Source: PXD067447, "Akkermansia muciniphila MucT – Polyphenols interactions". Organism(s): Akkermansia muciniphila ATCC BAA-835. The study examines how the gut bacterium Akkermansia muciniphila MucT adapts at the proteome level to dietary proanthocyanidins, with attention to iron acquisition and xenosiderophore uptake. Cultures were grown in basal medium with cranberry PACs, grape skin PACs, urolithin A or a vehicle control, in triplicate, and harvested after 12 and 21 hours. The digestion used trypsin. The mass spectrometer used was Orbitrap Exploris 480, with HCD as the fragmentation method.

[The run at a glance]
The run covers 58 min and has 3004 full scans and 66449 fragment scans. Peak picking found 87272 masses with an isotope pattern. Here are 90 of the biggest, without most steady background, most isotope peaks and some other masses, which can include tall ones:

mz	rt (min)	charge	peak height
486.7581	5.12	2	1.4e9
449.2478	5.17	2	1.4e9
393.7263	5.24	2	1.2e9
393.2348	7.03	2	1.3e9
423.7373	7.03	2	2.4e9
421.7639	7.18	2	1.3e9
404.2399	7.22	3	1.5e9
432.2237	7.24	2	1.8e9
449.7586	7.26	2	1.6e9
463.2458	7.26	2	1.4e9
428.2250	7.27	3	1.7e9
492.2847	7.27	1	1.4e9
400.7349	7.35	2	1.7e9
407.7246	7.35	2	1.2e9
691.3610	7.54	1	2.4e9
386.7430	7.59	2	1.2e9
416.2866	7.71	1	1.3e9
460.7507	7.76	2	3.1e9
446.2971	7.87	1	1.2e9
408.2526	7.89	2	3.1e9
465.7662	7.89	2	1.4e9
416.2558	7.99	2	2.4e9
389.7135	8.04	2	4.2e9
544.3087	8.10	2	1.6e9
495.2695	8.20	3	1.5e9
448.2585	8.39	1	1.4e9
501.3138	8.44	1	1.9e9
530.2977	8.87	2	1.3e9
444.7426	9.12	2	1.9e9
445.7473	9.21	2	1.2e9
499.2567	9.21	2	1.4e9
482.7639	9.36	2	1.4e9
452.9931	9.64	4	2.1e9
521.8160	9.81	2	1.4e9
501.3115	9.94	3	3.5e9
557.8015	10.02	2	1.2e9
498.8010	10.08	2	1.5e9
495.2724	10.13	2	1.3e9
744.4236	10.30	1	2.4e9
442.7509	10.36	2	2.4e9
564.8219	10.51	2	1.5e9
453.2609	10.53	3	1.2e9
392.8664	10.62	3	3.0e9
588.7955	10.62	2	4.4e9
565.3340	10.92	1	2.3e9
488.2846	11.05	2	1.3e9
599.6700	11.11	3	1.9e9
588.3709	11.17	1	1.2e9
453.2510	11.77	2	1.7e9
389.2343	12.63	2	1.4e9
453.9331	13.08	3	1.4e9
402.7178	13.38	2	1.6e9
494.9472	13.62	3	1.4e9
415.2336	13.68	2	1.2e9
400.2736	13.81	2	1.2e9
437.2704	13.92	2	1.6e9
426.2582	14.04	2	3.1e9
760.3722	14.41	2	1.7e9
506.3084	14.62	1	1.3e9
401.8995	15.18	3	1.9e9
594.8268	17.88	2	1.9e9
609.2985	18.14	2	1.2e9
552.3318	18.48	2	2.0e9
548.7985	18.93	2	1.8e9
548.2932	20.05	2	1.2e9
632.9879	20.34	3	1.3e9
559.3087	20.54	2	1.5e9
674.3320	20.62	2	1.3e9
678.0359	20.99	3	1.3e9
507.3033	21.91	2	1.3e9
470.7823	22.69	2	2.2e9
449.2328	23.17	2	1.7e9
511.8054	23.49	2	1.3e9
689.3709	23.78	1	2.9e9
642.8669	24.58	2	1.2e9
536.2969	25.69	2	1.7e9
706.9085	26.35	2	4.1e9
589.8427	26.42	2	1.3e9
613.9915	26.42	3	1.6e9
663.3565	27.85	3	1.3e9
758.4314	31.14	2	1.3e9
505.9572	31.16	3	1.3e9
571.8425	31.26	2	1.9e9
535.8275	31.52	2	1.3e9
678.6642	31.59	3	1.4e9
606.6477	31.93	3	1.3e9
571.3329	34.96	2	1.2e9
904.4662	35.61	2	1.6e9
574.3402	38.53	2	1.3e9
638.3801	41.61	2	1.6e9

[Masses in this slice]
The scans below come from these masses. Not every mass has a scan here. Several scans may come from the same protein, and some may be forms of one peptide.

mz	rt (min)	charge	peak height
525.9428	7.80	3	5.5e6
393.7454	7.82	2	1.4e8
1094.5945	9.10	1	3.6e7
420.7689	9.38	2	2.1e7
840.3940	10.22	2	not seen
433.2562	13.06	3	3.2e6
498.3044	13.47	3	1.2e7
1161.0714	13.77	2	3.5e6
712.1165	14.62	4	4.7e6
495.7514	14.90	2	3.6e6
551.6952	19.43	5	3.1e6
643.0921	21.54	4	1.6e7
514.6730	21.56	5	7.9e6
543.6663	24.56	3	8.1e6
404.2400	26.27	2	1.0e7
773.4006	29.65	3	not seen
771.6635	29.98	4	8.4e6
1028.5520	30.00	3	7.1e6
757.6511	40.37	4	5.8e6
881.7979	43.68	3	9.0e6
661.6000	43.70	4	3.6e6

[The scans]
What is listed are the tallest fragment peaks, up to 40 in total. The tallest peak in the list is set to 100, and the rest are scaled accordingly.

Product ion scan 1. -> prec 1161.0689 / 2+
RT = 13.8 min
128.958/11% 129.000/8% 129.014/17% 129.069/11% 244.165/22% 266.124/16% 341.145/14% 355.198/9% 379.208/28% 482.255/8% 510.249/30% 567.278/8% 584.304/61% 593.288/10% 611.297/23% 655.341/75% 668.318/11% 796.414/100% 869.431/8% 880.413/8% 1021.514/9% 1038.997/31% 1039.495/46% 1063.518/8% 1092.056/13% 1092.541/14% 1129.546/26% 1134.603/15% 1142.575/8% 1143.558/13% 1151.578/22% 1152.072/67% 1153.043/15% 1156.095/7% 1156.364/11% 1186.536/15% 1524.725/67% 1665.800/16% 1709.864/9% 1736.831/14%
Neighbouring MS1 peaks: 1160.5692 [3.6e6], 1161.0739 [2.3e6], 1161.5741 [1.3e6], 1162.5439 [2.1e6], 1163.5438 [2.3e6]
Assignments: 244.165 [y2]; 584.304 [y5]; 655.341 [y6]; 1186.536 [y11]; 1524.725 [y14]; 266.124 [b3]; 379.208 [b4]; 510.249 [b5]; 611.297 [b6]; 668.318 [b7]; 796.414 [b8]; 1021.514 [b10]; 1134.603 [b11]; 1665.800 [b16]; 1736.831 [b17]; 1038.997 [b20^2]; 355.198 [y3-18]; 567.278 [y5-17]; 593.288 [b6-18]; 482.255 [a5]; 341.145 [internal-PNE]; 1039.495 [b20^2 isotope]
Sequence: HGALMTGKPQISNTNDAPNEPK selected as M+1
Probability correct: 0.99
Source protein: Alpha-1,3-galactosidase A (glaA, B2UL12)

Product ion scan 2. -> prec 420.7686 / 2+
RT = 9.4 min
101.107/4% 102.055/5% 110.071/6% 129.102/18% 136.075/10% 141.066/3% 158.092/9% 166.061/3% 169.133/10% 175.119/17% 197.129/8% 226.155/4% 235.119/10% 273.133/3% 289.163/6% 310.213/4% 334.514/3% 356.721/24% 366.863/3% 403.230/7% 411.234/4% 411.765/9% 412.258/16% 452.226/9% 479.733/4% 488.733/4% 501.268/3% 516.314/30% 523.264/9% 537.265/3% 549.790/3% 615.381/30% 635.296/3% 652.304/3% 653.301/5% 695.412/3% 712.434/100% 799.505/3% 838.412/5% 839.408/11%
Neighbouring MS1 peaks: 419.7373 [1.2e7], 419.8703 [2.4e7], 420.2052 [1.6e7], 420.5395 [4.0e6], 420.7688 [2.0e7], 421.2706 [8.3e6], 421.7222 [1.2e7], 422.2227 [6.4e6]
Assignments: 175.119 [y1]; 403.230 [y3]; 516.314 [y4]; 615.381 [y5]; 712.434 [y6]; 356.721 [y6^2]; 226.155 [b2]; 158.092 [y1-17]; 695.412 [y6-17]; 101.107 [a1]; 411.765 [precursor-18^2]; 412.258 [precursor-17^2]; 169.133 [internal-PV-28]; 197.129 [internal-PV]; 310.213 [internal-PVL]; 102.055 [E immonium]
Sequence: KPVLVER
Probability correct: 0.99
Source protein: Alpha-1,3-galactosidase A (glaA, B2UL12)

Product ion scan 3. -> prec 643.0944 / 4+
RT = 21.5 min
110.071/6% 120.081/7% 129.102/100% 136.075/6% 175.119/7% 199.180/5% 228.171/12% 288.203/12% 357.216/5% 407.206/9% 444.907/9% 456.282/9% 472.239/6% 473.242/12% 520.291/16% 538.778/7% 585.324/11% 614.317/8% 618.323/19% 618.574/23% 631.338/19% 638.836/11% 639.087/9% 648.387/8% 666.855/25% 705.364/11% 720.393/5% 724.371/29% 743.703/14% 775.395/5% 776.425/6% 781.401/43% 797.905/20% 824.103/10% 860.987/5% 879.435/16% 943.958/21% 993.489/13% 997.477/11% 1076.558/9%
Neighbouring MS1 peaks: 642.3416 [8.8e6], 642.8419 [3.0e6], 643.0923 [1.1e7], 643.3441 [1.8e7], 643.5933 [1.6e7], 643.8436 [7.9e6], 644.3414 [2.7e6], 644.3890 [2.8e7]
Assignments: 175.119 [y1]; 288.203 [y2]; 720.393 [y6]; 199.180 [a2]; 638.836 [precursor-17^4]; 110.071 [H immonium]; 639.087 [precursor-17^4 isotope]
Sequence: IIVKDCVLGASHDDAVNVHGTHLR
Probability correct: 0.60
Source protein: Alpha-1,3-galactosidase A (glaA, B2UL12), if the peptide is right

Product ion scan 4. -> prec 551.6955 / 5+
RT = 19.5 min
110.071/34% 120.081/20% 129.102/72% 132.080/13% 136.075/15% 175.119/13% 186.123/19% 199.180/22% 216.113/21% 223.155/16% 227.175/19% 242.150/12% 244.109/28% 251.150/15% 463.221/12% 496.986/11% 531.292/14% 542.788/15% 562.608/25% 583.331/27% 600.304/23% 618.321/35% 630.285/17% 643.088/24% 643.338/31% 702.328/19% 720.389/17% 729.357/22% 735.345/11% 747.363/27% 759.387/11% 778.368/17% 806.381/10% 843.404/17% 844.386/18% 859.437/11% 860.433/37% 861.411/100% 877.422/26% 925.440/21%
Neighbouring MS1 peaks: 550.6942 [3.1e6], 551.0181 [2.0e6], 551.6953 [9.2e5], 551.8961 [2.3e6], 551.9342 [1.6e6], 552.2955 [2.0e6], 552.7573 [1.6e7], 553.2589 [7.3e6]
Assignments: 175.119 [y1]; 583.331 [y5]; 720.389 [y6]; 843.404 [y16^2]; 562.608 [y16^3]; 600.304 [y17^3]; 186.123 [b2]; 806.381 [y15-17^2]; 242.150 [internal-LGA]; 110.071 [H immonium]
Sequence: GKIIVKDCVLGASHDDAVNVHGTHLR
Probability correct: 0.60
Source protein: Alpha-1,3-galactosidase A (glaA, B2UL12), if the peptide is right
Likely co-fragmented peptide: HITDYVFSDSKGER [z=3] - 251.150 [b2]; 630.285 [b5]; 729.357 [b6]; 778.368 [y7]; 925.440 [y8]

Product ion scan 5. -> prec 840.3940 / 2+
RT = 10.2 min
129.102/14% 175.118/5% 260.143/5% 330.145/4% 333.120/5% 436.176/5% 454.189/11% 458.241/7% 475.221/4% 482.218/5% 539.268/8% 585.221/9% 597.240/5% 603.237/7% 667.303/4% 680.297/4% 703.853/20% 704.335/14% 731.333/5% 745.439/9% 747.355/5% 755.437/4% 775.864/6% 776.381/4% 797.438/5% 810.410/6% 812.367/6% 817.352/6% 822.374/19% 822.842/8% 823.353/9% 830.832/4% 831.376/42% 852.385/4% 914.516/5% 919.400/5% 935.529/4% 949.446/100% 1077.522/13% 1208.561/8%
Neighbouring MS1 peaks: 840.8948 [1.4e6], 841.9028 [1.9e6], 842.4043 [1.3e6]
Assignments: 175.118 [y1]; 667.303 [y5]; 852.385 [y7]; 949.446 [y8]; 475.221 [y8^2]; 1077.522 [y9]; 539.268 [y9^2]; 1208.561 [y10]; 747.355 [y13^2]; 775.864 [y14^2]; 603.237 [b6]; 731.333 [b7]; 454.189 [b5-18]; 585.221 [b6-18]; 831.376 [precursor-18^2]; 330.145 [internal-PTM]; 436.176 [internal-GQSY]; 458.241 [internal-PTMK]
Sequence: EGSPTMKPGQSYQNR
Probability correct: 0.99
Source protein: Alpha-1,3-galactosidase A (glaA, B2UL12)

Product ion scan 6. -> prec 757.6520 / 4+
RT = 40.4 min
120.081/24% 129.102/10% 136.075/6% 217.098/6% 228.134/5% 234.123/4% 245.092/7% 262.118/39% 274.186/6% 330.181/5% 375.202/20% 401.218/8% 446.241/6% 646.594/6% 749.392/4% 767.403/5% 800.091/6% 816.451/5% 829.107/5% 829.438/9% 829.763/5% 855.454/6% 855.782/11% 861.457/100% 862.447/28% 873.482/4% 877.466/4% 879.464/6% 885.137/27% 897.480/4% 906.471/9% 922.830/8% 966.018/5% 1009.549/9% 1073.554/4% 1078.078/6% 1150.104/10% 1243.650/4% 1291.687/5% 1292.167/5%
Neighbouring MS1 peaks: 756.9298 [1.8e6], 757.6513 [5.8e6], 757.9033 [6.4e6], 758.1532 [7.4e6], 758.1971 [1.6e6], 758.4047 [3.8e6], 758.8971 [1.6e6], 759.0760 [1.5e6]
Assignments: 274.186 [y2]; 816.451 [y14^2]; 1009.549 [y17^2]; 1078.078 [y18^2]; 1150.104 [y20^2]; 800.091 [y21^3]; 829.107 [y22^3]; 1291.687 [y23^2]; 861.457 [y23^3]; 885.137 [y24^3]; 922.830 [y25^3]; 262.118 [b2]; 375.202 [b3]; 446.241 [b4]; 401.218 [y7-17^2]; 245.092 [b2-17]; 234.123 [a2]; 228.134 [internal-NL]; 120.081 [F immonium]; 829.438 [y22^3 isotope]
Sequence: FNLAPSVGSHSWLSSLLRQEVGMKEVR
Probability correct: 0.90
Source protein: Peptidase C51 domain-containing protein (Amuc_0614, B2UPH4)

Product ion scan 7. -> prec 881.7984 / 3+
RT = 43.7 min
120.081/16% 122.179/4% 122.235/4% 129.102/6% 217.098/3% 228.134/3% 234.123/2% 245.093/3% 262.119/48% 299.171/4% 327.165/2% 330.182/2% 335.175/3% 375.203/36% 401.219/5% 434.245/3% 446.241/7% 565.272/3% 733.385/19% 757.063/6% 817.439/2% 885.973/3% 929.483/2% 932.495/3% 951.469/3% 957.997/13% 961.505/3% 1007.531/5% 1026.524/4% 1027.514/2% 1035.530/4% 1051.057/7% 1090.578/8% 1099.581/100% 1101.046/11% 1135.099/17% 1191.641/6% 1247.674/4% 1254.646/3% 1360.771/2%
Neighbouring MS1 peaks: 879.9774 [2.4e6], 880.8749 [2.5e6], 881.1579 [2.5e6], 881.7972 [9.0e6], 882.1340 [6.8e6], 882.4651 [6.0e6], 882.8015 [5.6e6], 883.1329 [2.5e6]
Against scan 6, the neutral mass is about 384.21 Da lighter. The peaks in common include that scan's b2, b3 and b4. Moved by the same mass, divided by the ion's charge: that scan's y17^2 to 817.439 (y14^2 here), y18^2 to 885.973 (y15^2 here), y20^2 to 957.997 (y17^2 here), y23^2 to 1099.581 (y20^2 here), y24^3 to 757.063 (y21^3 here).
Assignments: 335.175 [y3]; 434.245 [y4]; 1247.674 [y11]; 1360.771 [y12]; 817.439 [y14^2]; 885.973 [y15^2]; 929.483 [y16^2]; 957.997 [y17^2]; 1007.531 [y18^2]; 1051.057 [y19^2]; 1099.581 [y20^2]; 1135.099 [y21^2]; 757.063 [y21^3]; 1191.641 [y22^2]; 262.119 [b2]; 375.203 [b3]; 446.241 [b4]; 129.102 [y1-18]; 1090.578 [y20-18^2]; 245.093 [b2-17]; 234.123 [a2]; 228.134 [internal-NL]; 299.171 [internal-NLA]; 565.272 [internal-PSVGSH]; 120.081 [F immonium]
Sequence: FNLAPSVGSHSWLSSLLRQEVGMK
Probability correct: 0.99
Source protein: Peptidase C51 domain-containing protein (Amuc_0614, B2UPH4)

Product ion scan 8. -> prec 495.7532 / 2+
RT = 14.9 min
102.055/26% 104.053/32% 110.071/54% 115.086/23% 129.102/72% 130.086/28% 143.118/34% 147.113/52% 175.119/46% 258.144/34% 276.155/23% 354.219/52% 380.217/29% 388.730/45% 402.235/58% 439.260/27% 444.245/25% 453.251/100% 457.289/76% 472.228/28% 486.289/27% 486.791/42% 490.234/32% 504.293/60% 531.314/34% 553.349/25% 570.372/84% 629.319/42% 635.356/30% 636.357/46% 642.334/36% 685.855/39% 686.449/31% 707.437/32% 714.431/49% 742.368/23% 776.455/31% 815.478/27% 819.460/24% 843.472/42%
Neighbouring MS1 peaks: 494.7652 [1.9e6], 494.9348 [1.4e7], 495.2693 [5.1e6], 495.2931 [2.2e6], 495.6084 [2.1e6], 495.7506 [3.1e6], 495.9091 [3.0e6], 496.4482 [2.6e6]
Assignments: 147.113 [y1]; 276.155 [y2]; 531.314 [y5]; 129.102 [y1-18]; 130.086 [y1-17]; 258.144 [y2-18]; 642.334 [y6-17]; 102.055 [a1]; 104.053 [M immonium]
Sequence: EAMQALAEK
Probability correct: 0.90
Source protein: Peptidase C51 domain-containing protein (Amuc_0614, B2UPH4)
Likely co-fragmented peptide: RYLAPLEK [z=2] - 486.289 [y4]; 504.293 [b4]; 714.431 [b6]; 843.472 [b7]

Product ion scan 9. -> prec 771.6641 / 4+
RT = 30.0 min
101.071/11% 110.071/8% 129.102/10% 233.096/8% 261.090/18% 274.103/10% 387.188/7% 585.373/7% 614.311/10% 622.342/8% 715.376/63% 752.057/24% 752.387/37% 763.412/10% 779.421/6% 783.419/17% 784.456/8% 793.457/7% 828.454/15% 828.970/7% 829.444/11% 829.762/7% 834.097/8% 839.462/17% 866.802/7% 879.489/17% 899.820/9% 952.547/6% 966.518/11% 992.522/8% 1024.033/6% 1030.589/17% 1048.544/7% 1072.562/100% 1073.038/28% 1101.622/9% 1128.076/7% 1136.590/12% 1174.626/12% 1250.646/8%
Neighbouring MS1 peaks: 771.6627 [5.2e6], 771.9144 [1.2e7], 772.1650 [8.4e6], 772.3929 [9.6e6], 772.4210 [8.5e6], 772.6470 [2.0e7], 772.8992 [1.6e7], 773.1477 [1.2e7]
Assignments: 585.373 [y5]; 779.421 [y15^2]; 879.489 [y17^2]; 1174.626 [y23^2]; 783.419 [y23^3]; 866.802 [y25^3]; 899.820 [y26^3]; 274.103 [b3]; 387.188 [b4]; 614.311 [b12^2]; 101.071 [Q immonium]; 110.071 [H immonium]
Sequence: GDTLVIHPGEHAVSLALMGEGSKQAPVTIR
Probability correct: 0.90
Source protein: Alpha-1,3-galactosidase A (glaA, B2UL12)

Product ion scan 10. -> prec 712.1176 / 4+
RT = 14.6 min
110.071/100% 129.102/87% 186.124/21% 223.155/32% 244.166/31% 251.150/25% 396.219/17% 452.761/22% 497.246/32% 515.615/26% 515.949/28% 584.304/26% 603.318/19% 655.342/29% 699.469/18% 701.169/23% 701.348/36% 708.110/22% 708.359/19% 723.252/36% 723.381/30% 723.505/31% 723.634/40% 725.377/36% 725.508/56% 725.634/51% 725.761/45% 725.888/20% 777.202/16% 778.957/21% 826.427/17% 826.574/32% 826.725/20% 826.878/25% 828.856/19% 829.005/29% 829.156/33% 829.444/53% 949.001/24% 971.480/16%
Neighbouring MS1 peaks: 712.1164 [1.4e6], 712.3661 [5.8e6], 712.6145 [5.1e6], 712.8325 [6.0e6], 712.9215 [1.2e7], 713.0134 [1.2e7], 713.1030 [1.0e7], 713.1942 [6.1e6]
Assignments: 244.166 [y2]; 584.304 [y5]; 655.342 [y6]; 251.150 [b2]; 396.219 [b7^2]; 452.761 [b8^2]; 129.102 [y1-18]; 223.155 [a2]; 110.071 [H immonium]
Sequence: HIFKHGALMTGKPQISNTNDAPNEPK
Probability correct: 0.60
Source protein: Alpha-1,3-galactosidase A (glaA, B2UL12), if the peptide is right

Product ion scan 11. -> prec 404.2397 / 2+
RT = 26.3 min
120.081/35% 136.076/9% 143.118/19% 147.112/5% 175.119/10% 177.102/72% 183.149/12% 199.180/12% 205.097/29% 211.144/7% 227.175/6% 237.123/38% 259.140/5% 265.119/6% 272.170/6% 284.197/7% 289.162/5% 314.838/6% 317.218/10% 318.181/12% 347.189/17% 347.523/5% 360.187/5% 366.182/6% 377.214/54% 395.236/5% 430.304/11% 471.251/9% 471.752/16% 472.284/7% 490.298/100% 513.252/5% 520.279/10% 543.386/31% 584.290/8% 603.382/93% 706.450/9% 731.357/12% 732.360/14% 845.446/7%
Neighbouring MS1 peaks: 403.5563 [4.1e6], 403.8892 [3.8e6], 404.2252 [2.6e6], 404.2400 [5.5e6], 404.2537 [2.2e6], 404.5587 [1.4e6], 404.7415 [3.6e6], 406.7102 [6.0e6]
Assignments: 175.119 [y1]; 377.214 [y3]; 490.298 [y4]; 603.382 [y5]; 205.097 [b2]; 318.181 [b3]; 259.140 [y2-17]; 360.187 [y3-17]; 472.284 [y4-18]; 177.102 [a2]; 395.236 [precursor-18^2]; 199.180 [internal-LL-28]; 227.175 [internal-LL]; 120.081 [F immonium]
Sequence: GFLLTTR
Probability correct: 0.99
Source protein: Alpha-1,3-galactosidase A (glaA, B2UL12)

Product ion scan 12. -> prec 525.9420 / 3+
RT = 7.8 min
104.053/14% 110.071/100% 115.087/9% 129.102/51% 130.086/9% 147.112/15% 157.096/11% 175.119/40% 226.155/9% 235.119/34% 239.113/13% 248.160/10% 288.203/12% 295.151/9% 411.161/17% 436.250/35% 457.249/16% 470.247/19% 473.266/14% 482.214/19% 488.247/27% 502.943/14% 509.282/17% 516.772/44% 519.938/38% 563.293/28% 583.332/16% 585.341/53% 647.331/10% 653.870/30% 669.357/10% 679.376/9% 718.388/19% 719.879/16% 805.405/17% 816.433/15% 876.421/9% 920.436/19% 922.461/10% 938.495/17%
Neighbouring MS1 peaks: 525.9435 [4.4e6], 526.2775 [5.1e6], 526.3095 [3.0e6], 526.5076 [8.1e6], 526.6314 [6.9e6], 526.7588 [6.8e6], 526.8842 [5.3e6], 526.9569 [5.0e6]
Assignments: 147.112 [y1]; 248.160 [y2]; 938.495 [y8]; 583.332 [y10^2]; 669.357 [y12^2]; 719.879 [y13^2]; 239.113 [b2]; 411.161 [b4]; 129.102 [y1-18]; 130.086 [y1-17]; 519.938 [precursor-18^3]; 110.071 [H immonium]
Sequence: HTGDVKAEKNTFTK
Probability correct: 0.90
Source protein: Alpha-1,3-galactosidase A (glaA, B2UL12)

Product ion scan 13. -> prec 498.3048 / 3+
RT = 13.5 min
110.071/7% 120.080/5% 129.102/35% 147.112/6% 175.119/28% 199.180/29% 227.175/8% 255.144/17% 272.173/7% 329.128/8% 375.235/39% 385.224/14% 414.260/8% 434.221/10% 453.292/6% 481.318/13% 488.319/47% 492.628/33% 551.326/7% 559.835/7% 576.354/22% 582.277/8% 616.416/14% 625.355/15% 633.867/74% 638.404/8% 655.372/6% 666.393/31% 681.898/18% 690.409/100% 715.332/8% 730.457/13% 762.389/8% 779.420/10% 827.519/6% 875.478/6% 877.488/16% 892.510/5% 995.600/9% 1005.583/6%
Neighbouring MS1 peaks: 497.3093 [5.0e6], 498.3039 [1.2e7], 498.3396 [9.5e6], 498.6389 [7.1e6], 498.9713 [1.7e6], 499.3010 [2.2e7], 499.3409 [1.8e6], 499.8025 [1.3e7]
Assignments: 175.119 [y1]; 375.235 [y3]; 488.319 [y4]; 616.416 [y5]; 730.457 [y6]; 414.260 [y7^2]; 995.600 [y9]; 576.354 [y10^2]; 633.867 [y11^2]; 690.409 [y12^2]; 227.175 [b2]; 666.393 [b6]; 877.488 [b8]; 1005.583 [b9]; 559.835 [b10^2]; 625.355 [y11-17^2]; 681.898 [y12-17^2]; 551.326 [b10-17^2]; 199.180 [a2]; 492.628 [precursor-17^3]
Sequence: IIDRPAPNKITVR
Probability correct: 0.99
Source protein: Alpha-1,3-galactosidase A (glaA, B2UL12)

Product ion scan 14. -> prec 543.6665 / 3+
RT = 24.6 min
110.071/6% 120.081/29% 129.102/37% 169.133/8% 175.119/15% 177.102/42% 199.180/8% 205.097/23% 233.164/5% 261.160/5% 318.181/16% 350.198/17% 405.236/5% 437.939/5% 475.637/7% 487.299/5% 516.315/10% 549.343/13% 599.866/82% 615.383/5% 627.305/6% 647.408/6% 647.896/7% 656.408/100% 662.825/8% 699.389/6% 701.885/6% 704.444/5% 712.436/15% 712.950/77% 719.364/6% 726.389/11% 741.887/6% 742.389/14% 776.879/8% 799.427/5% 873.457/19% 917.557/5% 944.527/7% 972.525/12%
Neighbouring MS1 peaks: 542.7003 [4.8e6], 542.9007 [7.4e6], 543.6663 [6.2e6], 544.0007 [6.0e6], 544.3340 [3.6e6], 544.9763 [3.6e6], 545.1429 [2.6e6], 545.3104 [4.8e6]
Compared with scan 2, the neutral mass is about 788.46 Da heavier. Recurring here: that scan's y1, y4, y5 and y6.
Assignments: 175.119 [y1]; 516.315 [y4]; 615.383 [y5]; 712.436 [y6]; 549.343 [y9^2]; 599.866 [y10^2]; 656.408 [y11^2]; 437.939 [y11^3]; 712.950 [y12^2]; 475.637 [y12^3]; 205.097 [b2]; 318.181 [b3]; 917.557 [b8]; 647.408 [y11-18^2]; 647.896 [y11-17^2]; 177.102 [a2]; 233.164 [internal-FL-28]; 261.160 [internal-FL]; 487.299 [internal-TTRK]; 120.081 [F immonium]
Sequence: GFLLTTRKPVLVER
Probability correct: 0.99
Source protein: Alpha-1,3-galactosidase A (glaA, B2UL12)

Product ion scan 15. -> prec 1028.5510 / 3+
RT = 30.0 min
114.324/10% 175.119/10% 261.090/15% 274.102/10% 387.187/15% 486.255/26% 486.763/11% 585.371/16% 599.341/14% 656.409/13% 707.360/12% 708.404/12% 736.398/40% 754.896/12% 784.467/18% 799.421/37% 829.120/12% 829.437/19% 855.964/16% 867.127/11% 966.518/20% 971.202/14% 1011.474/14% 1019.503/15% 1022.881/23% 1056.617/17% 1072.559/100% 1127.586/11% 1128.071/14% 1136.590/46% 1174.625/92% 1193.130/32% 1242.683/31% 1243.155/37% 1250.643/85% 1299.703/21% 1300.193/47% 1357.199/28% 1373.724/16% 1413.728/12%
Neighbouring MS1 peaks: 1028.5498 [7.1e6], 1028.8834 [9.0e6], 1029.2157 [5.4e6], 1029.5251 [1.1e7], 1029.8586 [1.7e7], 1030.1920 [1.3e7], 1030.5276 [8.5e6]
Same neutral mass as scan 9, in a different charge state and at about the same time. The peaks in common include that scan's b3, b4, y5 and y23^2.
Assignments: 175.119 [y1]; 585.371 [y5]; 656.409 [y6]; 784.467 [y7]; 1056.617 [y10]; 1242.683 [y12]; 1373.724 [y13]; 1174.625 [y23^2]; 1243.155 [y24^2]; 1299.703 [y25^2]; 971.202 [y28^3]; 274.102 [b3]; 387.187 [b4]; 486.255 [b5]; 599.341 [b6]; 736.398 [b7]; 707.360 [b14^2]; 799.421 [b16^2]; 855.964 [b17^2]; 754.896 [b15-18^2]; 708.404 [a7]; 1022.881 [precursor-17^3]
Sequence: GDTLVIHPGEHAVSLALMGEGSKQAPVTIR
Probability correct: 0.99
Source protein: Alpha-1,3-galactosidase A (glaA, B2UL12)

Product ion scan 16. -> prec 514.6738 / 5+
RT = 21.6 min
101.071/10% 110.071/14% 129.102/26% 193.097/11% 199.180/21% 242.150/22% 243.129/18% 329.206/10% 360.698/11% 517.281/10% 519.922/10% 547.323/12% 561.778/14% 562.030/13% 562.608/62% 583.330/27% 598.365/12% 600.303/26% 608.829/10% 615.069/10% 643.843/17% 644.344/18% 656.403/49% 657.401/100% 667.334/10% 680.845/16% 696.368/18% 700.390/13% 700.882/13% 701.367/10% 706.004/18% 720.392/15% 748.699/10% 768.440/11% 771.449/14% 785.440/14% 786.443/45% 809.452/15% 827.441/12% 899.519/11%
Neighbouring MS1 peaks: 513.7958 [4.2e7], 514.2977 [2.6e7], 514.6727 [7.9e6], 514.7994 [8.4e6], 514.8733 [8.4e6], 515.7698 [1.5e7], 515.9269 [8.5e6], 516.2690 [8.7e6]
Assignments: 583.330 [y5]; 720.392 [y6]; 360.698 [y6^2]; 667.334 [y12^2]; 519.922 [y14^3]; 562.608 [y16^3]; 600.303 [y17^3]; 706.004 [y20^3]; 748.699 [y21^3]; 771.449 [b7]; 199.180 [a2]; 242.150 [internal-LGA]; 110.071 [H immonium]
Sequence: IIVKDCVLGASHDDAVNVHGTHLR
Probability correct: 0.90
Source protein: Alpha-1,3-galactosidase A (glaA, B2UL12)

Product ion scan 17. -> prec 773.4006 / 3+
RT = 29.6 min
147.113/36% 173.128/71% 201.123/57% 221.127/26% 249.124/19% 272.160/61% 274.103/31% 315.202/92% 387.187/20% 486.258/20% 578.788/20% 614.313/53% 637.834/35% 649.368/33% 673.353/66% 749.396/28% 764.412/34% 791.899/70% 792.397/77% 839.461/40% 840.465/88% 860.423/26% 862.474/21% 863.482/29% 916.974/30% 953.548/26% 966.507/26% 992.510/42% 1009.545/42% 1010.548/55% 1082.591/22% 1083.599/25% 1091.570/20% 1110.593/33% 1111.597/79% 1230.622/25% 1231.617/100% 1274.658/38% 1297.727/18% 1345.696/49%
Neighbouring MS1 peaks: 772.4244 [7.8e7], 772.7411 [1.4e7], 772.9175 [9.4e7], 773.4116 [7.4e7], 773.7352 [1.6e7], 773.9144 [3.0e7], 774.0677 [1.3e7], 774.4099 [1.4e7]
Relative to scan 9, the neutral mass is about 765.45 Da lighter. Shared peaks include that scan's b3, b4 and b12^2. Shifted by that mass, divided by the ion's charge: scan 9's y23^2 to 791.899 (y16^2 here).
Assignments: 147.113 [y1]; 792.397 [y8]; 992.510 [y10]; 1091.570 [y11]; 791.899 [y16^2]; 860.423 [y17^2]; 916.974 [y18^2]; 966.507 [y19^2]; 274.103 [b3]; 387.187 [b4]; 486.258 [b5]; 578.788 [b11^2]; 614.313 [b12^2]
Sequence: GDTLVIHPGEHAVSLALMGEGSK
Probability correct: 0.90
Source protein: Alpha-1,3-galactosidase A (glaA, B2UL12)
Likely co-fragmented peptide: SIAYTFLYRDPAK [z=2] - 201.123 [b2]; 272.160 [b3]; 315.202 [y3]; 749.396 [y6]; 862.474 [y7]; 1009.545 [y8]; 1110.593 [y9]; 1230.622 [b10]

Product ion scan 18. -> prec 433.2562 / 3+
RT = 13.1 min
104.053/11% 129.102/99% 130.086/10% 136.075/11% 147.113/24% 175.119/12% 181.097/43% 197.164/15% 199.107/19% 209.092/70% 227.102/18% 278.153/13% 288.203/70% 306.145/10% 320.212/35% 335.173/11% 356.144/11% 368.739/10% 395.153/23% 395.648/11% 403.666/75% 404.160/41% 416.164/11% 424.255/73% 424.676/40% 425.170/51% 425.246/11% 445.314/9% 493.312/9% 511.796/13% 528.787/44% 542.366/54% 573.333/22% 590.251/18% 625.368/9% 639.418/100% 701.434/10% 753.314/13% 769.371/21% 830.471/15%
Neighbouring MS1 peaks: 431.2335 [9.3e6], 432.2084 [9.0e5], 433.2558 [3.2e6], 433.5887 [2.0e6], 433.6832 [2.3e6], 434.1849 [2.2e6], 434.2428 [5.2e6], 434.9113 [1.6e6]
Assignments: 175.119 [y1]; 288.203 [y2]; 573.333 [y5]; 701.434 [y6]; 830.471 [y7]; 528.787 [y9^2]
Sequence: KIPEEKAVDIR
Probability correct: 0.90
Source protein: Alpha-1,3-galactosidase A (glaA, B2UL12)

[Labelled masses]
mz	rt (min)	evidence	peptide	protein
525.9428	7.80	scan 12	HTGDVKAEKNTFTK	glaA
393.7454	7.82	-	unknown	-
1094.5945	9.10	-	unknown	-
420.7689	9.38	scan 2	KPVLVER	glaA
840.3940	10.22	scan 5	EGSPTMKPGQSYQNR	glaA
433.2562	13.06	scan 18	KIPEEKAVDIR	glaA
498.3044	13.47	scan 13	IIDRPAPNKITVR	glaA
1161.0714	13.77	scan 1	HGALMTGKPQISNTNDAPNEPK selected as M+1	glaA
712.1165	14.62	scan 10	HIFKHGALMTGKPQISNTNDAPNEPK (uncertain)	glaA, if the peptide is right
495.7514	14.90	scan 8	EAMQALAEK	Peptidase C51 domain-containing protein (B2UPH4)
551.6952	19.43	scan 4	GKIIVKDCVLGASHDDAVNVHGTHLR (uncertain)	glaA, if the peptide is right
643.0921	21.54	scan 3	IIVKDCVLGASHDDAVNVHGTHLR (uncertain)	glaA, if the peptide is right
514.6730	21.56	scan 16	IIVKDCVLGASHDDAVNVHGTHLR	glaA
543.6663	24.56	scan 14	GFLLTTRKPVLVER	glaA
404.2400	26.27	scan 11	GFLLTTR	glaA
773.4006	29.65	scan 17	GDTLVIHPGEHAVSLALMGEGSK	glaA
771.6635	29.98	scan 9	GDTLVIHPGEHAVSLALMGEGSKQAPVTIR	glaA
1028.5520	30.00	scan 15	GDTLVIHPGEHAVSLALMGEGSKQAPVTIR	glaA
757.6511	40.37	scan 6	FNLAPSVGSHSWLSSLLRQEVGMKEVR	Peptidase C51 domain-containing protein (B2UPH4)
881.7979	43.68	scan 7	FNLAPSVGSHSWLSSLLRQEVGMK	Peptidase C51 domain-containing protein (B2UPH4)
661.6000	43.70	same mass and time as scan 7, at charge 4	FNLAPSVGSHSWLSSLLRQEVGMK	Peptidase C51 domain-containing protein (B2UPH4)

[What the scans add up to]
- Scans 1, 2, 5, 9, 11, 12, 13, 14, 15, 16, 17 and 18: 11 peptides of Alpha-1,3-galactosidase A (glaA, B2UL12). These scans cover residues 73-102, 112-133, 267-281, 354-390, 476-489, 569-582 and 586-596 of its 596 residues. Scans 3, 4 and 10 may belong here too.
- Scans 6, 7 and 8: 3 peptides of Peptidase C51 domain-containing protein (Amuc_0614, B2UPH4). These scans cover residues 61-69 and 234-260 of its 268 residues.